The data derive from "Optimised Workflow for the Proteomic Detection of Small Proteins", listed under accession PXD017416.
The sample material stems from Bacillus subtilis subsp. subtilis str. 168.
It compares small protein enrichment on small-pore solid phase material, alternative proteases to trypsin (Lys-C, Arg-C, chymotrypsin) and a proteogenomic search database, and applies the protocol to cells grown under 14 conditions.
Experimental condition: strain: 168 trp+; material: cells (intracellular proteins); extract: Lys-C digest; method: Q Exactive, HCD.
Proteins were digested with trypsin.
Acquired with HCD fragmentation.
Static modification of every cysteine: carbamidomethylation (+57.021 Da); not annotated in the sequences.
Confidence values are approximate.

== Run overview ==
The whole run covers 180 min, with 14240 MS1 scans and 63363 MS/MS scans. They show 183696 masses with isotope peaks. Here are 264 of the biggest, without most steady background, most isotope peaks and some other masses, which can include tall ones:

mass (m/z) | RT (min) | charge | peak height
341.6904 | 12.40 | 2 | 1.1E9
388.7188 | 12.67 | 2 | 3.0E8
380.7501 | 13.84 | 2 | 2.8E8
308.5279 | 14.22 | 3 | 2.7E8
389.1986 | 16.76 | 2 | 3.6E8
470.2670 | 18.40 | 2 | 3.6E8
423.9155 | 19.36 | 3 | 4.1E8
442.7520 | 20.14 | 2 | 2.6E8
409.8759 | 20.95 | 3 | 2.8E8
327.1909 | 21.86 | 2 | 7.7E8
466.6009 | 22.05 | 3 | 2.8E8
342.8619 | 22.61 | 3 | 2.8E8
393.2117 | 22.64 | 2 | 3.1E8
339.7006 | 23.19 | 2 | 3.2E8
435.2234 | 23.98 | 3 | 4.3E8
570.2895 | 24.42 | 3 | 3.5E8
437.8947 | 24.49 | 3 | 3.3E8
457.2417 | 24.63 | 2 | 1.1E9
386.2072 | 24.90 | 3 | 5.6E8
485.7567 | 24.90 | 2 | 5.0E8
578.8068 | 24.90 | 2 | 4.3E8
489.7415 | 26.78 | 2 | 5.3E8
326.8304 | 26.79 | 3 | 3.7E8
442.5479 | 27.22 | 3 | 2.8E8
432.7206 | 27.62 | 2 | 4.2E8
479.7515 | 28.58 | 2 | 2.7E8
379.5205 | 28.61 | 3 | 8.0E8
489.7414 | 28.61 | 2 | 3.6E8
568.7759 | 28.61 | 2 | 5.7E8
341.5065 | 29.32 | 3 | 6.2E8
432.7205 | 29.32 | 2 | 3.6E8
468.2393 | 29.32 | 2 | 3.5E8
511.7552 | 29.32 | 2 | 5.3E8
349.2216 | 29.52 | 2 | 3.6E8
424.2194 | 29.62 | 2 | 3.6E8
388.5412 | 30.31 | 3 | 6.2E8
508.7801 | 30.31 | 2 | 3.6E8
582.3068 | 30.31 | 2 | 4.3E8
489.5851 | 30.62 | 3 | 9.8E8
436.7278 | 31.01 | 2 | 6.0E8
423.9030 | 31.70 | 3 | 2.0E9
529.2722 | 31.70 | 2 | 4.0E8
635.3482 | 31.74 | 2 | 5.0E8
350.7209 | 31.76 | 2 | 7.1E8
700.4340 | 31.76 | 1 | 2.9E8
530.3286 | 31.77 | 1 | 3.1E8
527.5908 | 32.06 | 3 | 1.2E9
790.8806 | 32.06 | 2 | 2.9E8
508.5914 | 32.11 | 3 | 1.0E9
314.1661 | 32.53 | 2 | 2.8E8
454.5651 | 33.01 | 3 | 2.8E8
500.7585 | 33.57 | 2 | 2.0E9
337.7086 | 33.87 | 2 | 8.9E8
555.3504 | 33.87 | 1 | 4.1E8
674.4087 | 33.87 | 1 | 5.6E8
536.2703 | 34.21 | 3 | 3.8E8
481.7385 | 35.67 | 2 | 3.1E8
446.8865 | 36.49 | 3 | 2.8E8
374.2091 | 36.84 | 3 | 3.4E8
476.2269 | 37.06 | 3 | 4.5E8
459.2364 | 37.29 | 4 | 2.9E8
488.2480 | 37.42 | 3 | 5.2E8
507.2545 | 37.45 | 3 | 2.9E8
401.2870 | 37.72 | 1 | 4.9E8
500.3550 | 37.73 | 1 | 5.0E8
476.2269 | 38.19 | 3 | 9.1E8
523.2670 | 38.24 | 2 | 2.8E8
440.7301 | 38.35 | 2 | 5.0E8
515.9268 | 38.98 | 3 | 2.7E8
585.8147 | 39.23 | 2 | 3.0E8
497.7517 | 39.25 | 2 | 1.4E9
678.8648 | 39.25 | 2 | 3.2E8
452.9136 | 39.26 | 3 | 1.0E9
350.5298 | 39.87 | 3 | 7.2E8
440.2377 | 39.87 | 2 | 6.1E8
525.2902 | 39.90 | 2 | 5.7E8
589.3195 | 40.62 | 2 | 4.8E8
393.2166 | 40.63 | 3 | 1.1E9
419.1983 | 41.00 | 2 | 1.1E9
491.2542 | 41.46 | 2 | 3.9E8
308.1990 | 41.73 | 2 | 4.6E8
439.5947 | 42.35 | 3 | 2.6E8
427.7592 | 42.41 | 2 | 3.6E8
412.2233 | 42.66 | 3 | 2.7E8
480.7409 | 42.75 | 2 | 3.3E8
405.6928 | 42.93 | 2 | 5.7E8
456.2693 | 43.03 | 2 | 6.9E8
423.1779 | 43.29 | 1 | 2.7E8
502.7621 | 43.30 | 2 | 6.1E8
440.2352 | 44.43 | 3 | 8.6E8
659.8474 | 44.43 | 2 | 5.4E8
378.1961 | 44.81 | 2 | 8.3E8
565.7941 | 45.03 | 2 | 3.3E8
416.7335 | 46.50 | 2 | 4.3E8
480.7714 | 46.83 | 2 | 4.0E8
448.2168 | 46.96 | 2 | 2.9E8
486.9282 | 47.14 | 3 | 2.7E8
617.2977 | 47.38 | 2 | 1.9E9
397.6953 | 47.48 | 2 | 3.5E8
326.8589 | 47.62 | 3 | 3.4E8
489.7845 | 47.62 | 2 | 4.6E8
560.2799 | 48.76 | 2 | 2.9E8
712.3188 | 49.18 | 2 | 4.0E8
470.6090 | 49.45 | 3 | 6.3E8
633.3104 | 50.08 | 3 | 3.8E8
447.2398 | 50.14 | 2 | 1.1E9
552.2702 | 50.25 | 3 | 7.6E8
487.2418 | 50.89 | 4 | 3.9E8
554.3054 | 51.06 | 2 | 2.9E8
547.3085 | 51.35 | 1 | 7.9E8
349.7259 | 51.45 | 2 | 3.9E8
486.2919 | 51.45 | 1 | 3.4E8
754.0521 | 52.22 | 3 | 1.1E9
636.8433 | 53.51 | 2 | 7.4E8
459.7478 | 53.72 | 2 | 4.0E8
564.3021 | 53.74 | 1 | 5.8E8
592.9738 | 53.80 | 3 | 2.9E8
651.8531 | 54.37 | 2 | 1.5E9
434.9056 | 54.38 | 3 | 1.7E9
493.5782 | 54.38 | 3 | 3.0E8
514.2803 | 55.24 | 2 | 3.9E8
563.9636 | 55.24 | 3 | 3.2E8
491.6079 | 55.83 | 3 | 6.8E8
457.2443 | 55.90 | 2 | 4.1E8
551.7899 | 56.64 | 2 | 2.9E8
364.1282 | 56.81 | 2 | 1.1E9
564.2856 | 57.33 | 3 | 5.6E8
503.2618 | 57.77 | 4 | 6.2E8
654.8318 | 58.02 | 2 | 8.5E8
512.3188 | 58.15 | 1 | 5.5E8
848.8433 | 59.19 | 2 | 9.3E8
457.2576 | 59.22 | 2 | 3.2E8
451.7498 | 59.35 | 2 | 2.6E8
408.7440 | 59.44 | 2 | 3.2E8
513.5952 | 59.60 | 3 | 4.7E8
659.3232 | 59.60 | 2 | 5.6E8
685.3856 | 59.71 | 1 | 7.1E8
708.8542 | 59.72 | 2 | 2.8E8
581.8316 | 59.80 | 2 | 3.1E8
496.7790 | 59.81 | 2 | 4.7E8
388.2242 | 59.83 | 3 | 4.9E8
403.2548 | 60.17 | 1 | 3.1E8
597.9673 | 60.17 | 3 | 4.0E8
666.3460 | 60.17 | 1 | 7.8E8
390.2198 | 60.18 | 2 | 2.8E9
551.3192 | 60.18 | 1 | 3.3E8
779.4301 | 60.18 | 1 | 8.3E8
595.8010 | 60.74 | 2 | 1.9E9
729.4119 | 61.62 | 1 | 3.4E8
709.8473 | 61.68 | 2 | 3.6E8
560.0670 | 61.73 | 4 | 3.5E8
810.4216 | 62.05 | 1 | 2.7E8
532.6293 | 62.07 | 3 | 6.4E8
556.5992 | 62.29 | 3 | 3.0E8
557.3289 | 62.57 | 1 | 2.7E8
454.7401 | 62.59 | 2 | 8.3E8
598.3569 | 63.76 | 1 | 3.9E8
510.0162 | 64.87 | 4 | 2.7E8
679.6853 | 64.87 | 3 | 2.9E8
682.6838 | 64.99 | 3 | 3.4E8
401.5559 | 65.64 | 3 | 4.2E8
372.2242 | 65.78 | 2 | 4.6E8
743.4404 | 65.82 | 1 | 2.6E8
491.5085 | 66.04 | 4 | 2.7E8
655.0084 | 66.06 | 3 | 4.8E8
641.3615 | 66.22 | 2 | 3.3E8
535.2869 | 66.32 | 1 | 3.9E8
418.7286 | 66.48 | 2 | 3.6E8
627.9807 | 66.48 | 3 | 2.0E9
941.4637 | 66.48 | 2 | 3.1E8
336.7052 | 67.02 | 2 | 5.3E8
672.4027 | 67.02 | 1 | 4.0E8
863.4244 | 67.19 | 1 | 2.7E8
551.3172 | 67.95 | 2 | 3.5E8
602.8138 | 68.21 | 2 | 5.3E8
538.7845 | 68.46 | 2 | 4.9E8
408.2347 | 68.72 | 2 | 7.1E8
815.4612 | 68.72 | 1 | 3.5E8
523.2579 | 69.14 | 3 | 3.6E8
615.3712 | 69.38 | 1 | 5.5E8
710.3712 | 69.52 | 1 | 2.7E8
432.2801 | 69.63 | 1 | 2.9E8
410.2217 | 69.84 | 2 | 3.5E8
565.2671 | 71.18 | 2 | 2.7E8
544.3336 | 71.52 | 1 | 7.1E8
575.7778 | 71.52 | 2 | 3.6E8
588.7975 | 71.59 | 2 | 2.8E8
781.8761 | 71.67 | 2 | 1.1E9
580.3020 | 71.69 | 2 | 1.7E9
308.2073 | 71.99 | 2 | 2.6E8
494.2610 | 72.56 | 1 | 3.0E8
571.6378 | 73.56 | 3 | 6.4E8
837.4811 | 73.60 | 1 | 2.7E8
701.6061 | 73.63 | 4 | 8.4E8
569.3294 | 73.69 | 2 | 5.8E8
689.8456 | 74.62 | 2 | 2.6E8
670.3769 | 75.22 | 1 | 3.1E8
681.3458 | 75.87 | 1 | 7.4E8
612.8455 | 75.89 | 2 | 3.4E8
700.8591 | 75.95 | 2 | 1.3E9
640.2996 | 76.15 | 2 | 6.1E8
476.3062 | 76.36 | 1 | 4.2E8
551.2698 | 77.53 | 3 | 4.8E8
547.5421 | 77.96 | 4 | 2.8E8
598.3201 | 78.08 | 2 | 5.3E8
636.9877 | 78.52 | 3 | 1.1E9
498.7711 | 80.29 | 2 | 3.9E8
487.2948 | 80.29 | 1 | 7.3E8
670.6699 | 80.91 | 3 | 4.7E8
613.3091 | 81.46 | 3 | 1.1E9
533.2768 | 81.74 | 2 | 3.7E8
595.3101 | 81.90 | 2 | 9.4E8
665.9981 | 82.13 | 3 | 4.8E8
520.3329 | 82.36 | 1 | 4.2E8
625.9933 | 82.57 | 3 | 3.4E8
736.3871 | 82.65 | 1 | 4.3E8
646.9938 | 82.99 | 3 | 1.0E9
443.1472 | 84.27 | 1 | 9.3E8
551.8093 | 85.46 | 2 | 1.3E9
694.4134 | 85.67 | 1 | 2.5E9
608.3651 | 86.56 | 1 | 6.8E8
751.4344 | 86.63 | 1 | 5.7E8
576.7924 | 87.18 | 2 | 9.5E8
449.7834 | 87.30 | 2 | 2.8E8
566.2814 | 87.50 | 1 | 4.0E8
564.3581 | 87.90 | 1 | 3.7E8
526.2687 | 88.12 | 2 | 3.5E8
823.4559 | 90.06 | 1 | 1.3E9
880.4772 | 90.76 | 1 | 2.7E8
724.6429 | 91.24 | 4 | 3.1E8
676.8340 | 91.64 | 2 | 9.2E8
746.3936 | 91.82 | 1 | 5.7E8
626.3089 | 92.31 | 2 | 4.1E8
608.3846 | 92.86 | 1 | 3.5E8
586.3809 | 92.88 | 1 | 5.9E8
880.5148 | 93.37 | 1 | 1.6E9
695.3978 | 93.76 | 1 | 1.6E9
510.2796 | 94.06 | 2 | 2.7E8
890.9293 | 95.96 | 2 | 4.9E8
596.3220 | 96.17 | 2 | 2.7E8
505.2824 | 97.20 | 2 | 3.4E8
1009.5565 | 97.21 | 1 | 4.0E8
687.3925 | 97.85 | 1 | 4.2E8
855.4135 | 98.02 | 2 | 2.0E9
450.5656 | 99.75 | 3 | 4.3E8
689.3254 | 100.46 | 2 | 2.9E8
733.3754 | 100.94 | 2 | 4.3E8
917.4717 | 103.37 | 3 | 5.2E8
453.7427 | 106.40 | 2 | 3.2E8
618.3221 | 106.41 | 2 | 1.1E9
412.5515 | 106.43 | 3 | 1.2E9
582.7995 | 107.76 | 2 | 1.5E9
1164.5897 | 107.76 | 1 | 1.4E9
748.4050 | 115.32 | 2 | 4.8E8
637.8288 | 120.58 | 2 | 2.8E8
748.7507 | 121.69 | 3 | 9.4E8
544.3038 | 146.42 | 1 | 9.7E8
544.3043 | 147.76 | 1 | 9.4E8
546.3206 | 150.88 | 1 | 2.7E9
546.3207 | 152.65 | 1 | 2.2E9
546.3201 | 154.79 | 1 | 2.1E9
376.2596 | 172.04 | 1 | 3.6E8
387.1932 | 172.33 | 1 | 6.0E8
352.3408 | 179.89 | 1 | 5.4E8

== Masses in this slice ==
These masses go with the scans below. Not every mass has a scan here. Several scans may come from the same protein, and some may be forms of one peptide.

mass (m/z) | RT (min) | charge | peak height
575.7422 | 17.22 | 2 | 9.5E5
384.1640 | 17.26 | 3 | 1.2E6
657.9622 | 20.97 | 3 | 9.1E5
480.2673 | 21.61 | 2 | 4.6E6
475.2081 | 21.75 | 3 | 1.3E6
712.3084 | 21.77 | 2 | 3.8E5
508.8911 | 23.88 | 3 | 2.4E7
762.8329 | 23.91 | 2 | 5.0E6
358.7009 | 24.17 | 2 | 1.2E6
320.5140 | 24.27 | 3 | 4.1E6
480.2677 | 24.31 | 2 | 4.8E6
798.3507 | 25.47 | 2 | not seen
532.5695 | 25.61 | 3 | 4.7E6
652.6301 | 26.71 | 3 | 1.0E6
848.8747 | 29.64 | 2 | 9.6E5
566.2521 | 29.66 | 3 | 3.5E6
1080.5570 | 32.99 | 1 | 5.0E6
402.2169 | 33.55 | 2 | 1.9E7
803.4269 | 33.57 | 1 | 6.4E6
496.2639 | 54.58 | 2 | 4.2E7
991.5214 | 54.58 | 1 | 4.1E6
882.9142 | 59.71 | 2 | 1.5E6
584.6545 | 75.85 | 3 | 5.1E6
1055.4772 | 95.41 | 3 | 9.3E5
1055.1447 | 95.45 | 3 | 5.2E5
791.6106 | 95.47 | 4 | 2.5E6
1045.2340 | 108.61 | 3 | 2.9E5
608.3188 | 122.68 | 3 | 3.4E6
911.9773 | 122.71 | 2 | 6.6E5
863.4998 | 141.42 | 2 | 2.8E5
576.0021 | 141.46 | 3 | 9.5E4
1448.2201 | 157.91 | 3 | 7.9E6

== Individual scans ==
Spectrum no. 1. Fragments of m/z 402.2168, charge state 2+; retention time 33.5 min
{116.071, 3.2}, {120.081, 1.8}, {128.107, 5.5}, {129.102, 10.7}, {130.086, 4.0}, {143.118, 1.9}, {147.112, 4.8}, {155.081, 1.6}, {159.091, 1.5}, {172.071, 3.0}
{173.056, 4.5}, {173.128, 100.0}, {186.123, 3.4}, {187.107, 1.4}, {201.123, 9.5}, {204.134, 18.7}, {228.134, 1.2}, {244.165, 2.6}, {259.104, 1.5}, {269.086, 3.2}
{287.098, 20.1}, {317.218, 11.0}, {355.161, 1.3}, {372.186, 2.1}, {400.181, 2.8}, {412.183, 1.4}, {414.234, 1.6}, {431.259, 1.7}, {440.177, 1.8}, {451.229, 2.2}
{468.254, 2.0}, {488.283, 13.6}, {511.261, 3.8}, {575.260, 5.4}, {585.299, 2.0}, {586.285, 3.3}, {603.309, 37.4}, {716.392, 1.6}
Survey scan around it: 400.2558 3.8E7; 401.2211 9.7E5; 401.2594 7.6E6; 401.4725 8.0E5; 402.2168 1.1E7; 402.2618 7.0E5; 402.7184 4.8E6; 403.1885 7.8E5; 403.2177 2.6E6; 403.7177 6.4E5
Peptide: SLDGNLGK [99%]
Protein: Protein Veg (veg, P37466)
Assigned peaks: 129.10 y1-H2O; 130.09 y1-NH3; 147.11 y1; 172.07 int(GN); 173.06 int(DG); 173.13 a2; 186.12 y2-H2O; 187.11 y2-NH3; 201.12 b2; 204.13 y2; 228.13 int(NL); 287.10 int(DGN); 317.22 y3; 355.16 b4-H2O; 400.18 int(LDGN); 414.23 y4-NH3; 431.26 y4; 488.28 y5; 585.30 y6-H2O; 586.29 y6-NH3; 603.31 y6; 716.39 y7

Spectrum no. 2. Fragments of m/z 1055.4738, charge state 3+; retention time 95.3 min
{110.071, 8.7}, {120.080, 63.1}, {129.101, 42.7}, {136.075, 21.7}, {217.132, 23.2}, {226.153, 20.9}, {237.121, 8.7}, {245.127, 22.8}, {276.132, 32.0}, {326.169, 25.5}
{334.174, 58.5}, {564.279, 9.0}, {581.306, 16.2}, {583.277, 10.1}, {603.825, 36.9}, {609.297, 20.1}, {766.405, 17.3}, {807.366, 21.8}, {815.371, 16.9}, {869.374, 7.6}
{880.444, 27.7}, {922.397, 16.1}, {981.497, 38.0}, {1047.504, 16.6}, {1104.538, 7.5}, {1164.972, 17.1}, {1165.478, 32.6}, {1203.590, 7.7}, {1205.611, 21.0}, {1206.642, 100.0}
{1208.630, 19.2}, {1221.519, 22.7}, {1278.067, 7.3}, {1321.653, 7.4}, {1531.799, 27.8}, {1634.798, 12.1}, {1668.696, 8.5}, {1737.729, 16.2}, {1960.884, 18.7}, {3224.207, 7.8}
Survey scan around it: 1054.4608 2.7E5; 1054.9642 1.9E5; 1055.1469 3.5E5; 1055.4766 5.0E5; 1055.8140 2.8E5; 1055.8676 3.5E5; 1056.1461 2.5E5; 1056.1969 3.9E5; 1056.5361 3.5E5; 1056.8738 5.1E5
Peptide: GYFQLILGGSETCPSCQGTGKDSHSFSSR picked at isotope +1 [85%]
Protein: Uncharacterized protein YuiA (yuiA, O32110)
Assigned peaks: 110.07 imm(H); 120.08 imm(F); 136.08 imm(Y); 581.31 a5; 583.28 y5; 609.30 b5; 807.37 y7; 869.37 y16++; 922.40 y8; 1164.97 y22++; 1165.48 y22++ 13C; 1221.52 y23++; 1737.73 y16

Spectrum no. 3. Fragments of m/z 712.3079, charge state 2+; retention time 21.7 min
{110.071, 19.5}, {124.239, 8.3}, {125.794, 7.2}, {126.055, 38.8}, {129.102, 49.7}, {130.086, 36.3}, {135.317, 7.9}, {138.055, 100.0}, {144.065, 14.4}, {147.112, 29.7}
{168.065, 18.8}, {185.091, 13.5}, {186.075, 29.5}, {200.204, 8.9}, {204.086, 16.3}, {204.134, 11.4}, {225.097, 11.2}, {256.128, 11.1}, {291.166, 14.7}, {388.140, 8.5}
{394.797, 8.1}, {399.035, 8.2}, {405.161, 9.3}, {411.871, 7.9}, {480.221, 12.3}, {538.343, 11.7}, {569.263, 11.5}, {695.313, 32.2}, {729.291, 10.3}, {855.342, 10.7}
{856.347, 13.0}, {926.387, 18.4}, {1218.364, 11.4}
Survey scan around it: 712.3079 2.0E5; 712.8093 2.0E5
Peptide: TTASHACPFCSGK [99%]
Protein: Uncharacterized protein YuiA (yuiA, O32110)
Assigned peaks: 110.07 imm(H); 129.10 y1-H2O; 130.09 y1-NH3; 147.11 y1; 185.09 b2-H2O; 204.13 y2; 256.13 b3-H2O; 291.17 y3; 480.22 b5-H2O; 569.26 b6; 695.31 y6; 729.29 b7; 855.34 y7; 926.39 y8

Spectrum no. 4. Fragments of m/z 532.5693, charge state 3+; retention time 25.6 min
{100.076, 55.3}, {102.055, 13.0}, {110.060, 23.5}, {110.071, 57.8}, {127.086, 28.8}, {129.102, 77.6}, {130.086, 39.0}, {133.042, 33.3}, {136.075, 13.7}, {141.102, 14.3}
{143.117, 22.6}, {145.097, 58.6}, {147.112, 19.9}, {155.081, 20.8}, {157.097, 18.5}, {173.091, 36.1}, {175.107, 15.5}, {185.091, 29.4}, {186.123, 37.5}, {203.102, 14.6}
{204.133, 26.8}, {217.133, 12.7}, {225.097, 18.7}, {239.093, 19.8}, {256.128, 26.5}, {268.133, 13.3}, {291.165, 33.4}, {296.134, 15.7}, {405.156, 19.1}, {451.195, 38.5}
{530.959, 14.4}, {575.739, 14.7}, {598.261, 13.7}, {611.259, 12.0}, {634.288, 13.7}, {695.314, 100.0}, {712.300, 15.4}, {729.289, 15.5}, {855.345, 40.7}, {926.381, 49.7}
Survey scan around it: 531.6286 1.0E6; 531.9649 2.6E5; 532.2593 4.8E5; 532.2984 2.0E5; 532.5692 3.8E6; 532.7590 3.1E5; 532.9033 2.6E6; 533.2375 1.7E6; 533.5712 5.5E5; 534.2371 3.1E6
Relative to scan 3, the neutral mass is about 172.08 Da heavier. The peaks in common include that scan's y1, y2, y3, y6, y7 and y8.
Peptide: ATTTASHACPFCSGK [99%]
Protein: Uncharacterized protein YuiA (yuiA, O32110)
Assigned peaks: 110.07 imm(H); 129.10 y1-H2O; 130.09 y1-NH3; 133.04 imm(C(cam)); 145.10 a2; 147.11 y1; 155.08 b2-H2O; 173.09 b2; 175.11 int(TT-CO); 185.09 int(TT-H2O); 186.12 y2-H2O; 203.10 int(TT); 204.13 y2; 225.10 int(SH); 256.13 b3-H2O; 291.17 y3; 296.13 int(ASH); 405.16 int(CPF); 451.20 y4; 575.74 y10++; 598.26 y5; 611.26 y11++; 695.31 y6; 712.30 y13++; 855.35 y7; 926.38 y8

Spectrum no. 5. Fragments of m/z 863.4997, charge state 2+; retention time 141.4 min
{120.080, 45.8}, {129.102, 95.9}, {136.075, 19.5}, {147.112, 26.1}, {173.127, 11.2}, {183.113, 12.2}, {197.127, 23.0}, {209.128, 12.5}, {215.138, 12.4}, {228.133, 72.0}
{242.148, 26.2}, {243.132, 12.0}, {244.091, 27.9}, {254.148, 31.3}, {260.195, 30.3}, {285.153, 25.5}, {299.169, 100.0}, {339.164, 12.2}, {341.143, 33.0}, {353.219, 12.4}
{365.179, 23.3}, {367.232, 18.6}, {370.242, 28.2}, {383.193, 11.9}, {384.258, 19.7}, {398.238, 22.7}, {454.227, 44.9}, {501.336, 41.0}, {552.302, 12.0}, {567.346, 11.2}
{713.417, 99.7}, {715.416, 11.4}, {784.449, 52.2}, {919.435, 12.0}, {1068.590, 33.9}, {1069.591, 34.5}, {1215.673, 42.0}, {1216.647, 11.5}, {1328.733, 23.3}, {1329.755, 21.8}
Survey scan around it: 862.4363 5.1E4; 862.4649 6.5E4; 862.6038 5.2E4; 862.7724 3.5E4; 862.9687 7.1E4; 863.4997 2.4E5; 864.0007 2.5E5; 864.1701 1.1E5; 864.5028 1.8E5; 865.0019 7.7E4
Peptide: GGLAVLFGNLAPDGAIIK [99%]
Protein: Dihydroxy-acid dehydratase (ilvD, P51785)
Assigned peaks: 120.08 imm(F); 129.10 y1-H2O; 147.11 y1; 228.13 b3; 242.15 int(GLA); 244.09 int(DGA); 260.20 y2; 285.15 int(GNL); 299.17 b4; 341.14 int(APDG); 370.24 a5; 398.24 b5; 454.23 int(PDGAI); 501.34 y5; 713.42 y7; 715.42 b8; 784.45 y8; 1068.59 y11; 1069.59 y11 13C; 1215.67 y12; 1328.73 y13

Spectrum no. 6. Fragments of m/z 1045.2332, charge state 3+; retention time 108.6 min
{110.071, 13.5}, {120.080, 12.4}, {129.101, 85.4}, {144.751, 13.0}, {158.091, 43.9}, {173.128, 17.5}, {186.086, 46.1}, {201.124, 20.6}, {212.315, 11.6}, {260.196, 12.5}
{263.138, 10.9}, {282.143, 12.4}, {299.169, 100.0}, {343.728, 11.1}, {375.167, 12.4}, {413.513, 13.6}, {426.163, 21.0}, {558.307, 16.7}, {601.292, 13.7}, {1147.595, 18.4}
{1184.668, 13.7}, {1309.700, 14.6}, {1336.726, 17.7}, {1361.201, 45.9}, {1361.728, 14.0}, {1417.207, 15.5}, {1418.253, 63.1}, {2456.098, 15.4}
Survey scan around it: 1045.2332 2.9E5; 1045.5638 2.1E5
Peptide: unassigned

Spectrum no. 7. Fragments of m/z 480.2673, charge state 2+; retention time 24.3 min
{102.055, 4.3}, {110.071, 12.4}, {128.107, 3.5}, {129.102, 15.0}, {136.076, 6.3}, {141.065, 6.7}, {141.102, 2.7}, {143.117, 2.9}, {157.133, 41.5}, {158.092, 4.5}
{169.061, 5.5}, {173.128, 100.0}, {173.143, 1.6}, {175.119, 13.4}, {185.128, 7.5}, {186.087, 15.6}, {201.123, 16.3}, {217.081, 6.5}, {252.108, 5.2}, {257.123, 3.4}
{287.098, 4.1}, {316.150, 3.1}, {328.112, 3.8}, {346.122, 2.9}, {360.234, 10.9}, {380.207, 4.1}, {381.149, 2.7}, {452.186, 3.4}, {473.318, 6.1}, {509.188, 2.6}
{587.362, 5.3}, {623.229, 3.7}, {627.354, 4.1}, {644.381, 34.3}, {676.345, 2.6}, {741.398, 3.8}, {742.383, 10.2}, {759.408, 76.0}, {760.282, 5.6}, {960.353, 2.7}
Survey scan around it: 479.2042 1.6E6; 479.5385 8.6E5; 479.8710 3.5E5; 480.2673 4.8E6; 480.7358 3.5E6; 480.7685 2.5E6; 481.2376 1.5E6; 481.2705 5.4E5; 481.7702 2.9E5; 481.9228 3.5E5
Compared with scan 1, the neutral mass is about 156.10 Da heavier. The peaks in common include that scan's b2. Shifted by that mass: that scan's y2 to 360.23 (y3 here), y3 to 473.32 (y4 here), y4 to 587.36 (y5 here), y5 to 644.38 (y6 here), y6 to 759.41 (y7 here).
Peptide: SLDGNLGKR [99%]
Protein: Protein Veg (veg, P37466)
Assigned peaks: 158.09 y1-NH3; 173.13 a2; 175.12 y1; 201.12 b2; 287.10 int(DGN); 316.15 b3; 360.23 y3; 380.21 y7++; 473.32 y4; 587.36 y5; 627.35 y6-NH3; 644.38 y6; 741.40 y7-H2O; 742.38 y7-NH3; 759.41 y7

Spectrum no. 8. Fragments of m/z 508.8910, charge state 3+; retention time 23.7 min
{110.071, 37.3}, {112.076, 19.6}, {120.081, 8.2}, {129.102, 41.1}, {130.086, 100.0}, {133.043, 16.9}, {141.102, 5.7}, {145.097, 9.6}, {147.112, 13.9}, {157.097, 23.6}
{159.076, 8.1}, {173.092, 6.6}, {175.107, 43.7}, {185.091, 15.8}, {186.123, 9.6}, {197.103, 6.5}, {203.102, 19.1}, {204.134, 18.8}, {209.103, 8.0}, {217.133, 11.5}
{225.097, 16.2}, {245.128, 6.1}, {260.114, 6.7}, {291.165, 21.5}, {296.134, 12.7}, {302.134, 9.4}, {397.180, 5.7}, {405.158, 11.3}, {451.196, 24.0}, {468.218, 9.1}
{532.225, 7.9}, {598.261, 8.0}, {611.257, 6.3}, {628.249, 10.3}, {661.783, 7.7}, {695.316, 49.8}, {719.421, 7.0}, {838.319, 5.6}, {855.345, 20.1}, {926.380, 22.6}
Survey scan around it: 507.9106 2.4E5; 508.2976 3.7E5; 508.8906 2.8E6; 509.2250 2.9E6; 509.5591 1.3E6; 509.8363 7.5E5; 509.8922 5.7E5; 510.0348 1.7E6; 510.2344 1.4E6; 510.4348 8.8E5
Against scan 4, the neutral mass is about 71.03 Da lighter. Shared peaks include scan 4's y2, y3, y4, y5, y6, y7, y8 and y11++.
Peptide: TTTASHACPFCSGK [99%]
Protein: Uncharacterized protein YuiA (yuiA, O32110)
Assigned peaks: 110.07 imm(H); 120.08 imm(F); 129.10 y1-H2O; 130.09 y1-NH3; 133.04 imm(C(cam)); 145.10 int(TA-CO); 147.11 y1; 159.08 int(AS); 173.09 int(TA); 175.11 a2; 185.09 b2-H2O; 186.12 y2-H2O; 197.10 int(SH-CO); 203.10 b2; 204.13 y2; 209.10 int(HA); 217.13 int(PF-CO); 225.10 int(SH); 245.13 int(PF); 291.17 y3; 296.13 int(ASH); 397.18 int(TASH); 405.16 int(CPF); 451.20 y4; 532.23 y9++; 598.26 y5; 611.26 y11++; 661.78 y12++; 695.32 y6; 838.32 y7-NH3; 855.35 y7; 926.38 y8

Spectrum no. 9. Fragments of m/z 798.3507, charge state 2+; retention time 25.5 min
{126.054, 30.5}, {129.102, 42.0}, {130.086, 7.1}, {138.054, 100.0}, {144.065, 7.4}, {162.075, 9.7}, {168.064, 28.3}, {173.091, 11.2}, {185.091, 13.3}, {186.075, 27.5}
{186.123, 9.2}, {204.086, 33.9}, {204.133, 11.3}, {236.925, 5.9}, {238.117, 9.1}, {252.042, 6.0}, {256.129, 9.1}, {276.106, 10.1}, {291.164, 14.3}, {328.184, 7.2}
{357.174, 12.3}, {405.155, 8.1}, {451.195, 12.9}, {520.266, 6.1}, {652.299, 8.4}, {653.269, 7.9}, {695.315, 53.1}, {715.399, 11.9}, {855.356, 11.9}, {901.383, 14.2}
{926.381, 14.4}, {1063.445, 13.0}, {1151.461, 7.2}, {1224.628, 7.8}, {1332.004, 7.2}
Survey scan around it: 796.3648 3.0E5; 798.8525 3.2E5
The same neutral mass as scan 4, in a different charge state and at about the same time. Shared peaks include that scan's b2, y2, y3, y4, y6, y7 and y8.
Peptide: ATTTASHACPFCSGK [99%]
Protein: Uncharacterized protein YuiA (yuiA, O32110)
Assigned peaks: 129.10 y1-H2O; 130.09 y1-NH3; 173.09 b2; 186.12 y2-H2O; 204.13 y2; 256.13 b3-H2O; 291.16 y3; 357.17 b4-H2O; 405.16 int(CPF); 451.20 y4; 652.30 b7-H2O; 653.27 b12++; 695.32 y6; 855.36 y7; 901.38 b9; 926.38 y8; 1063.45 y9

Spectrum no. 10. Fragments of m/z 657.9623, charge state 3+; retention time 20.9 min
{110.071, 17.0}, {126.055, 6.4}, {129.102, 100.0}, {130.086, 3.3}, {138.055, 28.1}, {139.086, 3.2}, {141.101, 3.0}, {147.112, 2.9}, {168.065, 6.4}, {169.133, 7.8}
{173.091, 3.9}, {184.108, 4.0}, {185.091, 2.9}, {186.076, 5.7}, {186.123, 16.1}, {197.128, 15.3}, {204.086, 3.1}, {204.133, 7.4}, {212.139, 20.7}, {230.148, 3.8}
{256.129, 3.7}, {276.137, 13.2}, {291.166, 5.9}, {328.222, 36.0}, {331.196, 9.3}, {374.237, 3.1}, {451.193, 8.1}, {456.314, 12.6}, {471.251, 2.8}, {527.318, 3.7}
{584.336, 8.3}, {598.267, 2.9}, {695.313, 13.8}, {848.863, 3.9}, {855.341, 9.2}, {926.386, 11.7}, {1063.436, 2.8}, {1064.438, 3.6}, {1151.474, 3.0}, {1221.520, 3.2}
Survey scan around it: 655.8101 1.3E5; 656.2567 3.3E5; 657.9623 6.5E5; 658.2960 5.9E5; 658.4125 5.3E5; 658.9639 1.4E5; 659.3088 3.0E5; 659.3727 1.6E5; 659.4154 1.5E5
Relative to scan 9, this peptide measures about 376.18 Da heavier. The peaks in common include scan 9's y2, y3, y4, y6, y7, y8 and y9.
Peptide: M[Oxidation]KTATTTASHACPFCSGK [99%]
Protein: Uncharacterized protein YuiA (yuiA, O32110)
Assigned peaks: 110.07 imm(H); 129.10 y1-H2O; 130.09 y1-NH3; 147.11 y1; 186.12 y2-H2O; 204.13 y2; 212.14 b2-CH4SO; 276.14 b2; 291.17 y3; 451.19 y4; 598.27 y5; 695.31 y6; 848.86 y16++; 855.34 y7; 926.39 y8; 1063.44 y9; 1064.44 y9 13C; 1221.52 y11

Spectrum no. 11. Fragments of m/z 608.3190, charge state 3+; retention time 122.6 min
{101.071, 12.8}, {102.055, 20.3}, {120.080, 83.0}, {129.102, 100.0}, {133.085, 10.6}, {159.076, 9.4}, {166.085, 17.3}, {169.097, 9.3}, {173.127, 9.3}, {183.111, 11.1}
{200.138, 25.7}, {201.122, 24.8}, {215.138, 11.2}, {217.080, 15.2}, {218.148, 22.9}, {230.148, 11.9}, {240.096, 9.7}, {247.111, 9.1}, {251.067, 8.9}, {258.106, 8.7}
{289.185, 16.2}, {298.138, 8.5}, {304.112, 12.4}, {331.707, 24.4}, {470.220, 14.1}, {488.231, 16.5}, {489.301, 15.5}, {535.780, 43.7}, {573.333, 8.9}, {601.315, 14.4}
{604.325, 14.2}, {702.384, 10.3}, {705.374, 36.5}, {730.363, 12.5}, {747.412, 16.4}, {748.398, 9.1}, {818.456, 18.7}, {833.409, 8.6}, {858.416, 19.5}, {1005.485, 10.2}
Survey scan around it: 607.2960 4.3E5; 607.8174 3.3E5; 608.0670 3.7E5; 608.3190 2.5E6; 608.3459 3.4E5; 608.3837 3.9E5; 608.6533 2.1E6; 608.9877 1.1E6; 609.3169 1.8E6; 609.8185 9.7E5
Peptide: TKEEIEQFLTDSLAKA [99%]
Protein: Thioredoxin-like protein YtpP (ytpP, O34357)
Assigned peaks: 101.07 imm(Q); 102.06 imm(E); 120.08 imm(F); 200.14 y2-H2O; 201.12 y2-NH3; 215.14 int(LT); 217.08 int(TD); 218.15 y2; 230.15 b2; 240.10 int(EQ-H2O); 258.11 int(EQ); 289.19 y3; 304.11 int(TDS); 470.22 b4-H2O; 488.23 b4; 489.30 y5; 601.32 b5; 604.33 y6; 705.37 y7; 730.36 b6; 818.46 y8; 858.42 b7; 1005.49 b8

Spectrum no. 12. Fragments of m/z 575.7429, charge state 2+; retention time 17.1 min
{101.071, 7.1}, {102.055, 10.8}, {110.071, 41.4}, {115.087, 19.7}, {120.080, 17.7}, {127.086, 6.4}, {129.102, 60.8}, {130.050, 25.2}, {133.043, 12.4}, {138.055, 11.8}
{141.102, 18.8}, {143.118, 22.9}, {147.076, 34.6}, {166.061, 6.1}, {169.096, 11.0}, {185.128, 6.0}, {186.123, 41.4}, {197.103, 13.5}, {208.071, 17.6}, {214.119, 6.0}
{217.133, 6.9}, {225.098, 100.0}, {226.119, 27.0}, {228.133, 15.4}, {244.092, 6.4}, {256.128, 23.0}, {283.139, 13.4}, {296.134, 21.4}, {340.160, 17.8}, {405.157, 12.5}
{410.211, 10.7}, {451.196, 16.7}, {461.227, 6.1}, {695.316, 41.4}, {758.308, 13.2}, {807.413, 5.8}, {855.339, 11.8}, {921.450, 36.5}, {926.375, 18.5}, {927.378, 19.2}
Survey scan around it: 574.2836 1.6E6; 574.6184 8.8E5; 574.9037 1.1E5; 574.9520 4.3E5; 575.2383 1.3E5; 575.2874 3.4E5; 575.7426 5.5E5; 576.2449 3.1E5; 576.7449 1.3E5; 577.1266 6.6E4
Against scan 3, the neutral mass is about 273.13 Da lighter. The peaks in common include scan 3's y6, y7 and y8. Moved by the same mass: scan 3's b6 to 296.13 (b3 here).
Peptide: SHACPFCSGK [80%]
Protein: Uncharacterized protein YuiA (yuiA, O32110), if the peptide is right
Assigned peaks: 110.07 imm(H); 120.08 imm(F); 129.10 y1-H2O; 133.04 imm(C(cam)); 186.12 y2-H2O; 197.10 a2; 225.10 b2; 296.13 b3; 405.16 int(CPF); 451.20 y4; 695.32 y6; 855.34 y7; 926.38 y8; 927.38 y8 13C

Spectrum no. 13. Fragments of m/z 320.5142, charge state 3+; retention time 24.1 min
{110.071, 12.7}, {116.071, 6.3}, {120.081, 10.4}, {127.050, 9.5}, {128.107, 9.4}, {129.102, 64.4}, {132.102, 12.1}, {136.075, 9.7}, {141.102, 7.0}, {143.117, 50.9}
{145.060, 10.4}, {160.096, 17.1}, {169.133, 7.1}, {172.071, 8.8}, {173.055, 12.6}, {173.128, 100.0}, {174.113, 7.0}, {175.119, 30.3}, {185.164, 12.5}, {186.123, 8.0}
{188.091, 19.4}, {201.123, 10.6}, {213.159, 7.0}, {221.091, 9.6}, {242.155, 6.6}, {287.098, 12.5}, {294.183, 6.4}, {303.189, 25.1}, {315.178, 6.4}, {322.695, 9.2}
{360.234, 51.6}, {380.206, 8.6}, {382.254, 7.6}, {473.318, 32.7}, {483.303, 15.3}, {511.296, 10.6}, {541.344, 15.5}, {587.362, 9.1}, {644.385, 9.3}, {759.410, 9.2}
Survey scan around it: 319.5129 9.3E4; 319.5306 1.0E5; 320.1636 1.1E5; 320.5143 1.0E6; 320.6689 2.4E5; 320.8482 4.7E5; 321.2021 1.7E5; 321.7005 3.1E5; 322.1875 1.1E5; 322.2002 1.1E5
Same neutral mass as scan 7, at another charge and at about the same time. The peaks in common include that scan's b2, y1, y3, y4, y5, y6, y7 and y7++.
Peptide: SLDGNLGKR [99%]
Protein: Protein Veg (veg, P37466)
Assigned peaks: 145.06 int(DG-CO); 172.07 int(GN); 173.06 int(DG); 173.13 a2; 175.12 y1; 186.12 int(GK); 201.12 b2; 287.10 int(DGN); 294.18 y5++; 322.70 y6++; 360.23 y3; 380.21 y7++; 473.32 y4; 587.36 y5; 644.39 y6; 759.41 y7

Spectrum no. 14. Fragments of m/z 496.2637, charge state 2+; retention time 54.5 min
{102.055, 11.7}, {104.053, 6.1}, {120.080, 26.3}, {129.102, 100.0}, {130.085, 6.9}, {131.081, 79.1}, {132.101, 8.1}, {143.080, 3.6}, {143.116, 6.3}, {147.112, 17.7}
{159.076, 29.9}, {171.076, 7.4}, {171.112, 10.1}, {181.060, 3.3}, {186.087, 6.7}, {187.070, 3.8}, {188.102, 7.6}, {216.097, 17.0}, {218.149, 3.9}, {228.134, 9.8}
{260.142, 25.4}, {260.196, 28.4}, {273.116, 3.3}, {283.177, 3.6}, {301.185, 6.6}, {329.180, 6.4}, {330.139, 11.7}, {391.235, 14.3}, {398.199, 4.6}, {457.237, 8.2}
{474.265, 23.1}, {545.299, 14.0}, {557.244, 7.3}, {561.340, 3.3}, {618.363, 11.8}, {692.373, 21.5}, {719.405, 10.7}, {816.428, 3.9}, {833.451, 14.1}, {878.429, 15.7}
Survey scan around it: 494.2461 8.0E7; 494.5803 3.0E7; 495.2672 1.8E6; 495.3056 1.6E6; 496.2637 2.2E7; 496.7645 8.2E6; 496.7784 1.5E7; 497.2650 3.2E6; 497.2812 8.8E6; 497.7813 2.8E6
Peptide: SANTGGIMKI [99%]
Protein: Dihydroxy-acid dehydratase (ilvD, P51785)
Assigned peaks: 104.05 imm(M); 131.08 a2; 132.10 y1; 159.08 b2; 216.10 int(TGG); 228.13 int(GGI); 260.20 y2; 273.12 b3; 329.18 int(TGGI); 330.14 int(NTGG); 391.24 y3; 561.34 y5; 618.36 y6; 719.41 y7; 816.43 y8-NH3; 833.45 y8

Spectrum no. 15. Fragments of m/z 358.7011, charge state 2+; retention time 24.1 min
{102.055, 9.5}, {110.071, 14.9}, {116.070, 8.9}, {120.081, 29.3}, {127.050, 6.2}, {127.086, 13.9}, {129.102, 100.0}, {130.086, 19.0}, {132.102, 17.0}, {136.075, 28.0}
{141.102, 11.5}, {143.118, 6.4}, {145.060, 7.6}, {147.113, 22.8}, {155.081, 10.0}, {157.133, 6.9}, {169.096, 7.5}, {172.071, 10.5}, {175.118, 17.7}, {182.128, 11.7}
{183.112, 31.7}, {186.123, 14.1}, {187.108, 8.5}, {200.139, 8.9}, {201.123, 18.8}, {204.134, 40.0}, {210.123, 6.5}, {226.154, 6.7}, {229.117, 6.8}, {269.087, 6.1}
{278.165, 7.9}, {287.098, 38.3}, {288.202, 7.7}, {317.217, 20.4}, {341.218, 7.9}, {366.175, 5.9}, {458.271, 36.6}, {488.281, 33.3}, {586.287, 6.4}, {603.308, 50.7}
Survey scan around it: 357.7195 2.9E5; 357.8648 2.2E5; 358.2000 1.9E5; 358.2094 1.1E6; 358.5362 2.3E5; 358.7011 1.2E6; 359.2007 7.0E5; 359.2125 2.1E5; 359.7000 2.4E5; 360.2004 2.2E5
Compared with scan 1, the neutral mass is about 87.03 Da lighter. Recurring here: scan 1's y1, y2, y3, y5 and y6.
Peptide: LDGNLGK [99%]
Protein: Protein Veg (veg, P37466)
Assigned peaks: 129.10 y1-H2O; 130.09 y1-NH3; 147.11 y1; 186.12 y2-H2O; 187.11 y2-NH3; 201.12 a2; 204.13 y2; 229.12 b2; 287.10 int(DGN); 317.22 y3; 488.28 y5; 586.29 y6-NH3; 603.31 y6

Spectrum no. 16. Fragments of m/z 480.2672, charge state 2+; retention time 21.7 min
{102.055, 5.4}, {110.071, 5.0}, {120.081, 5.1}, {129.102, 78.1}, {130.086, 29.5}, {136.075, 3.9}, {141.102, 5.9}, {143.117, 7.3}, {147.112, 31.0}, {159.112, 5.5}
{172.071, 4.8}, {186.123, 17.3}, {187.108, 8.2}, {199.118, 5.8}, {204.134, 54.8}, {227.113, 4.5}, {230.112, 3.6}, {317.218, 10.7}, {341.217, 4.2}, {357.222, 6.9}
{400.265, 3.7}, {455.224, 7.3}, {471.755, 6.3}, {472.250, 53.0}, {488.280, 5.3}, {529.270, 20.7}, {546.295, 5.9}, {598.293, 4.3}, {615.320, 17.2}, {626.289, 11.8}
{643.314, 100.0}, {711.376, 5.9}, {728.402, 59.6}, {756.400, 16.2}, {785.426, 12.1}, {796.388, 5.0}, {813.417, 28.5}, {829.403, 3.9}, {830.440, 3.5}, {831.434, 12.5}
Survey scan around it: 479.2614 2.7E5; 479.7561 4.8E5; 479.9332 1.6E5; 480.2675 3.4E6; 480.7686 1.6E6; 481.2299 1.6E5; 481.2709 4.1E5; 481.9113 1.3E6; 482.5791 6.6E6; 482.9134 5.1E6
Relative to scan 1, the neutral mass is about 156.10 Da heavier. Recurring here: that scan's y1, y2, y3 and y5. Moved by the same mass: scan 1's b2 to 357.22 (b3 here).
Peptide: RSLDGNLGK [99%]
Protein: Protein Veg (veg, P37466)
Assigned peaks: 129.10 y1-H2O; 130.09 y1-NH3; 147.11 y1; 172.07 int(GN); 186.12 y2-H2O; 187.11 y2-NH3; 204.13 y2; 227.11 b2-NH3; 317.22 y3; 357.22 b3; 455.22 b4-NH3; 471.76 p-NH3++; 472.25 b4; 488.28 y5; 529.27 b5; 615.32 a6; 626.29 b6-NH3; 643.31 b6; 728.40 a7; 756.40 b7; 785.43 a8; 796.39 b8-NH3; 813.42 b8

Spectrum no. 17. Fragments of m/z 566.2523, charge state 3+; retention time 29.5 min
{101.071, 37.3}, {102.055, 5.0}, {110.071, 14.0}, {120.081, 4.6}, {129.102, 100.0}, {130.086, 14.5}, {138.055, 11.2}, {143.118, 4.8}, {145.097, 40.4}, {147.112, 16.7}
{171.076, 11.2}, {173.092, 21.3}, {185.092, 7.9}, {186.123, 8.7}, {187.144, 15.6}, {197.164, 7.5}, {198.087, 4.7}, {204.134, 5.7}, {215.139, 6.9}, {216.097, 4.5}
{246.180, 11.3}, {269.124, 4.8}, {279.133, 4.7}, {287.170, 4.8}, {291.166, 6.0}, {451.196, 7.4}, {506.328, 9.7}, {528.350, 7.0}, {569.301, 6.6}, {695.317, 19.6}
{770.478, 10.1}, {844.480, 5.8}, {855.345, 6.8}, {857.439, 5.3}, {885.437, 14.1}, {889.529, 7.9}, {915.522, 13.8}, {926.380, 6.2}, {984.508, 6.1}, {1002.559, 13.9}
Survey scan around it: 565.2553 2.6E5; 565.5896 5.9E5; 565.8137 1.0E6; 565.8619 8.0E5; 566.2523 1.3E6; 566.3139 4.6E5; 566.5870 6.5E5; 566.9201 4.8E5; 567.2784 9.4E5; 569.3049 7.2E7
Relative to scan 9, the neutral mass is about 101.05 Da heavier. Recurring here: that scan's y2, y3, y4, y6, y7 and y8.
Peptide: TATTTASHACPFCSGK [99%]
Protein: Uncharacterized protein YuiA (yuiA, O32110)
Assigned peaks: 110.07 imm(H); 120.08 imm(F); 129.10 y1-H2O; 130.09 y1-NH3; 145.10 a2; 147.11 y1; 173.09 b2; 186.12 y2-H2O; 204.13 y2; 291.17 y3; 451.20 y4; 695.32 y6; 855.35 y7; 926.38 y8

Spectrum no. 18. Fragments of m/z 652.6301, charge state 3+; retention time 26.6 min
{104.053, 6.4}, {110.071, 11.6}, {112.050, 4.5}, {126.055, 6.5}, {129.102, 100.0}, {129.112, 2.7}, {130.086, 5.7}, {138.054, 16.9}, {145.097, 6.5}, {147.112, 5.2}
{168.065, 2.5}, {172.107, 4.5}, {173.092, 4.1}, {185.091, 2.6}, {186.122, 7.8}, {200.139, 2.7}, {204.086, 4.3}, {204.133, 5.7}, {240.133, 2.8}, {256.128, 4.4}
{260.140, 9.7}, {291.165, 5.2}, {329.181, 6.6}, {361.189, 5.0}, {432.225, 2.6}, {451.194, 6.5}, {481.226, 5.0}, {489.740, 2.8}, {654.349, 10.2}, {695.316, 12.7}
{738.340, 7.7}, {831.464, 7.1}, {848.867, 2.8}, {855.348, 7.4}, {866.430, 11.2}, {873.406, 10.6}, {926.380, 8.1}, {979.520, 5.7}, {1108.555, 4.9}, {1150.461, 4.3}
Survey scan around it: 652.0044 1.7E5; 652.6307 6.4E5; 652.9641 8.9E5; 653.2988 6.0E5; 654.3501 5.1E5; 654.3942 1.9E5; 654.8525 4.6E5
Against scan 10, this peptide measures about 16.00 Da lighter. The peaks in common include that scan's y1, y2, y3, y4, y6, y7, y8 and y16++. Moved by the same mass: scan 10's b2 to 260.14.
Peptide: MKTATTTASHACPFCSGK [99%]
Protein: Uncharacterized protein YuiA (yuiA, O32110)
Assigned peaks: 104.05 imm(M); 110.07 imm(H); 129.10 y1-H2O; 130.09 y1-NH3; 147.11 y1; 186.12 y2-H2O; 204.13 y2; 260.14 b2; 291.17 y3; 361.19 b3; 432.23 b4; 451.19 y4; 695.32 y6; 848.87 y16++; 855.35 y7; 926.38 y8; 1150.46 y10

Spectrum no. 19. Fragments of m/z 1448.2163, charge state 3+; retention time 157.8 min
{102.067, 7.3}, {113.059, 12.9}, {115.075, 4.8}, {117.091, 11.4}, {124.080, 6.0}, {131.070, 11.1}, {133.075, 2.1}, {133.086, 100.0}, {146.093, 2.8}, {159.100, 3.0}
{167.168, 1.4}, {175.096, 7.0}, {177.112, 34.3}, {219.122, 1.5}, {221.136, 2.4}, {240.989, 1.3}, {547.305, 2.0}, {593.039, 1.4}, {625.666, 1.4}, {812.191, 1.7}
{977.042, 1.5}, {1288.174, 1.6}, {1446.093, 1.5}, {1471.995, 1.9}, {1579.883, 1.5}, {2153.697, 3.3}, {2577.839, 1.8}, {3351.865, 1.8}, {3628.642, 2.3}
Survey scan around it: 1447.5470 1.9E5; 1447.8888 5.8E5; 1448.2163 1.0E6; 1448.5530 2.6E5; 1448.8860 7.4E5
Peptide: no reliable match

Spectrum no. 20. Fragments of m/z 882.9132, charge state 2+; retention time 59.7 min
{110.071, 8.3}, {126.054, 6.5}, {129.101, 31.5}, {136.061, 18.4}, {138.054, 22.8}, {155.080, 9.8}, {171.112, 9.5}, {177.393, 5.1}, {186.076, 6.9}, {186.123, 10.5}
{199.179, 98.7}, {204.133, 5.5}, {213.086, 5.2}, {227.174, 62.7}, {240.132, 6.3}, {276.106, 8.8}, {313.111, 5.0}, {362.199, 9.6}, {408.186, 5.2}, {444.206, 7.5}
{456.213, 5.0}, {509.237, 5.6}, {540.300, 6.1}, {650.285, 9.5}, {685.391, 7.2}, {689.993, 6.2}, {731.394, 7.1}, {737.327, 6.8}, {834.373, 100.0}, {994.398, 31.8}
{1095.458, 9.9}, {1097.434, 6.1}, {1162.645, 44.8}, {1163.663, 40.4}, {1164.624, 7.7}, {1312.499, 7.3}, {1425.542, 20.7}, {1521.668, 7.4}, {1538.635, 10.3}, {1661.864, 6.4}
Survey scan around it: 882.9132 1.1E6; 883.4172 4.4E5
Peptide: LILGGSETCPSCQGTGK [99%]
Protein: Uncharacterized protein YuiA (yuiA, O32110)
Assigned peaks: 129.10 y1-H2O; 171.11 int(LG); 186.12 y2-H2O; 199.18 a2; 204.13 y2; 227.17 b2; 362.20 y4; 650.29 y6; 737.33 y7; 834.37 y8; 994.40 y9; 1095.46 y10; 1425.54 y14; 1538.64 y15

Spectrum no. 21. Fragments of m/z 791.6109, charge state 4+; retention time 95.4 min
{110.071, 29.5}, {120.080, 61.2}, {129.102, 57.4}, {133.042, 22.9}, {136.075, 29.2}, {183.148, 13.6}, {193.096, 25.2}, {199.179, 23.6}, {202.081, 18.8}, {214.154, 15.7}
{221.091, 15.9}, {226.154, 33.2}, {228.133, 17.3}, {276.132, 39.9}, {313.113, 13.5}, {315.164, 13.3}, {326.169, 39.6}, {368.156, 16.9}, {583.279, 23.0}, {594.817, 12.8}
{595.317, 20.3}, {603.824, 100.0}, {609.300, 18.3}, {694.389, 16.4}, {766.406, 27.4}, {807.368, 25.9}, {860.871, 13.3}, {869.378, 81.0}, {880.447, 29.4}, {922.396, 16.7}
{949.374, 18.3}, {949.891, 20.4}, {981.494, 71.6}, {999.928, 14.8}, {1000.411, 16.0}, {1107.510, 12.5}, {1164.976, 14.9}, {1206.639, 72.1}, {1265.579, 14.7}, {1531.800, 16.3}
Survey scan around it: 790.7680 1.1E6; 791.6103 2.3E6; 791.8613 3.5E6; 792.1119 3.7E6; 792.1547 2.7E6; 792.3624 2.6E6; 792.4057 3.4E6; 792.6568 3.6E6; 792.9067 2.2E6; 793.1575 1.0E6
Peptide: GYFQLILGGSETCPSCQGTGKDSHSFSSR [90%]
Protein: Uncharacterized protein YuiA (yuiA, O32110)
Assigned peaks: 110.07 imm(H); 120.08 imm(F); 133.04 imm(C(cam)); 136.08 imm(Y); 193.10 a2; 202.08 int(GGS); 221.09 b2; 228.13 int(LGG); 315.16 int(LGGS); 368.16 b3; 583.28 y5; 609.30 b5; 807.37 y7; 860.87 y16-NH3++; 869.38 y16++; 922.40 y8; 1107.51 y10; 1164.98 y22++; 1265.58 y12

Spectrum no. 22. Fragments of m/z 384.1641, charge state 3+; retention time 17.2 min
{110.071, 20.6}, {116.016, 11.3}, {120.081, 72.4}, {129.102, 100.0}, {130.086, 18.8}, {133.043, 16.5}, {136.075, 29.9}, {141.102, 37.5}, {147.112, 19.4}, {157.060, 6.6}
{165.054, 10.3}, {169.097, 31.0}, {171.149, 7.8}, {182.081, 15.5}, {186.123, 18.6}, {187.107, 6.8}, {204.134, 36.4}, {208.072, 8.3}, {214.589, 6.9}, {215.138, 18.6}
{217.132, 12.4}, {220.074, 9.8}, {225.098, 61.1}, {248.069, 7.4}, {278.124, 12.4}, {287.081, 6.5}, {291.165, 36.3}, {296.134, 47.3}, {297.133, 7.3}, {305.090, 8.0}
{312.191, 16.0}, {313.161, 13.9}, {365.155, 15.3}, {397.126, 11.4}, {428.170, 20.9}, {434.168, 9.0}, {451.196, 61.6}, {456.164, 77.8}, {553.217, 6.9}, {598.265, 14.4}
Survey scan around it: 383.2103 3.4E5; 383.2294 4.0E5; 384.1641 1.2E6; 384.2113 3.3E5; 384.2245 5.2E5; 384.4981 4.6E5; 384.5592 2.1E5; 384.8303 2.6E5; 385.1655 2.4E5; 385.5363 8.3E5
Compared with scan 3, the neutral mass is about 273.13 Da lighter. Recurring here: scan 3's y1, y2 and y3. Moved by the same mass: scan 3's b6 to 296.13 (b3 here), b7 to 456.16 (b4 here).
Peptide: SHACPFCSGK [99%]
Protein: Uncharacterized protein YuiA (yuiA, O32110)
Assigned peaks: 110.07 imm(H); 120.08 imm(F); 129.10 y1-H2O; 130.09 y1-NH3; 133.04 imm(C(cam)); 147.11 y1; 186.12 y2-H2O; 187.11 y2-NH3; 204.13 y2; 220.07 int(CS-CO); 225.10 b2; 248.07 int(CS); 278.12 b3-H2O; 287.08 int(CSG-H2O); 291.17 y3; 296.13 b3; 305.09 int(CSG); 428.17 a4; 434.17 y4-NH3; 451.20 y4; 456.16 b4; 553.22 b5; 598.27 y5

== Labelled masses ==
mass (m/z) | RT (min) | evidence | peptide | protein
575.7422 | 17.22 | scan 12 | SHACPFCSGK (uncertain) | yuiA, if the peptide is right
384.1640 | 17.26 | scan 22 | SHACPFCSGK | yuiA
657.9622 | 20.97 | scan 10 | M[Oxidation]KTATTTASHACPFCSGK | yuiA
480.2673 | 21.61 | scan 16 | RSLDGNLGK | veg
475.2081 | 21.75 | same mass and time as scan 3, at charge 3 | TTASHACPFCSGK | yuiA
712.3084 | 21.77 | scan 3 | TTASHACPFCSGK | yuiA
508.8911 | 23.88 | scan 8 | TTTASHACPFCSGK | yuiA
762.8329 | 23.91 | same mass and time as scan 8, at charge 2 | TTTASHACPFCSGK | yuiA
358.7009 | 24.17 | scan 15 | LDGNLGK | veg
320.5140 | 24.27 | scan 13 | SLDGNLGKR | veg
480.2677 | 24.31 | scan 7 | SLDGNLGKR | veg
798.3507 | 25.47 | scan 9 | ATTTASHACPFCSGK | yuiA
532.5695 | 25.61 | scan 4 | ATTTASHACPFCSGK | yuiA
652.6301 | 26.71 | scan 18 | MKTATTTASHACPFCSGK | yuiA
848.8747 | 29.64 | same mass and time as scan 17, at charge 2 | TATTTASHACPFCSGK | yuiA
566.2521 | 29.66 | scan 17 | TATTTASHACPFCSGK | yuiA
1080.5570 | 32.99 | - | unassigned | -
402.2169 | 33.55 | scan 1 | SLDGNLGK | veg
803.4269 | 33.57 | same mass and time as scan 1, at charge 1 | SLDGNLGK | veg
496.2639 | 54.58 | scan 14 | SANTGGIMKI | ilvD
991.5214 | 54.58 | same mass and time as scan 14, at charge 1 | SANTGGIMKI | ilvD
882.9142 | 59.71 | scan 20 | LILGGSETCPSCQGTGK | yuiA
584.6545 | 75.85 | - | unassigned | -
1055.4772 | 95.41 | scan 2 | GYFQLILGGSETCPSCQGTGKDSHSFSSR picked at isotope +1 | yuiA
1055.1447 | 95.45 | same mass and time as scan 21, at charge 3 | GYFQLILGGSETCPSCQGTGKDSHSFSSR | yuiA
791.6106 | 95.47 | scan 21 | GYFQLILGGSETCPSCQGTGKDSHSFSSR | yuiA
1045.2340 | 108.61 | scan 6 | unassigned | -
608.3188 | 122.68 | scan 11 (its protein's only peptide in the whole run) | TKEEIEQFLTDSLAKA | ytpP (rests on one peptide)
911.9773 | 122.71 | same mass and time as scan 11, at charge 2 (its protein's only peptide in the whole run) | TKEEIEQFLTDSLAKA | ytpP (rests on one peptide)
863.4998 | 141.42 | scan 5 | GGLAVLFGNLAPDGAIIK | ilvD
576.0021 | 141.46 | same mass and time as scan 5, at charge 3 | GGLAVLFGNLAPDGAIIK | ilvD
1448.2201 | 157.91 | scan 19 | unassigned | -

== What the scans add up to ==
- Scans 1, 7, 13, 15 and 16: 4 peptides of Protein Veg (veg, P37466). These scans cover residues 10-19 of its 86 residues.
- Scans 2, 3, 4, 8, 9, 10, 17, 18, 20, 21 and 22: 8 peptides of Uncharacterized protein YuiA (yuiA, O32110). These scans cover residues 1-47 of its 47 residues. Scan 12 may belong here too.
- Scans 5 and 14: 2 peptides of Dihydroxy-acid dehydratase (ilvD, P51785). These scans cover residues 376-393 and 549-558 of its 558 residues.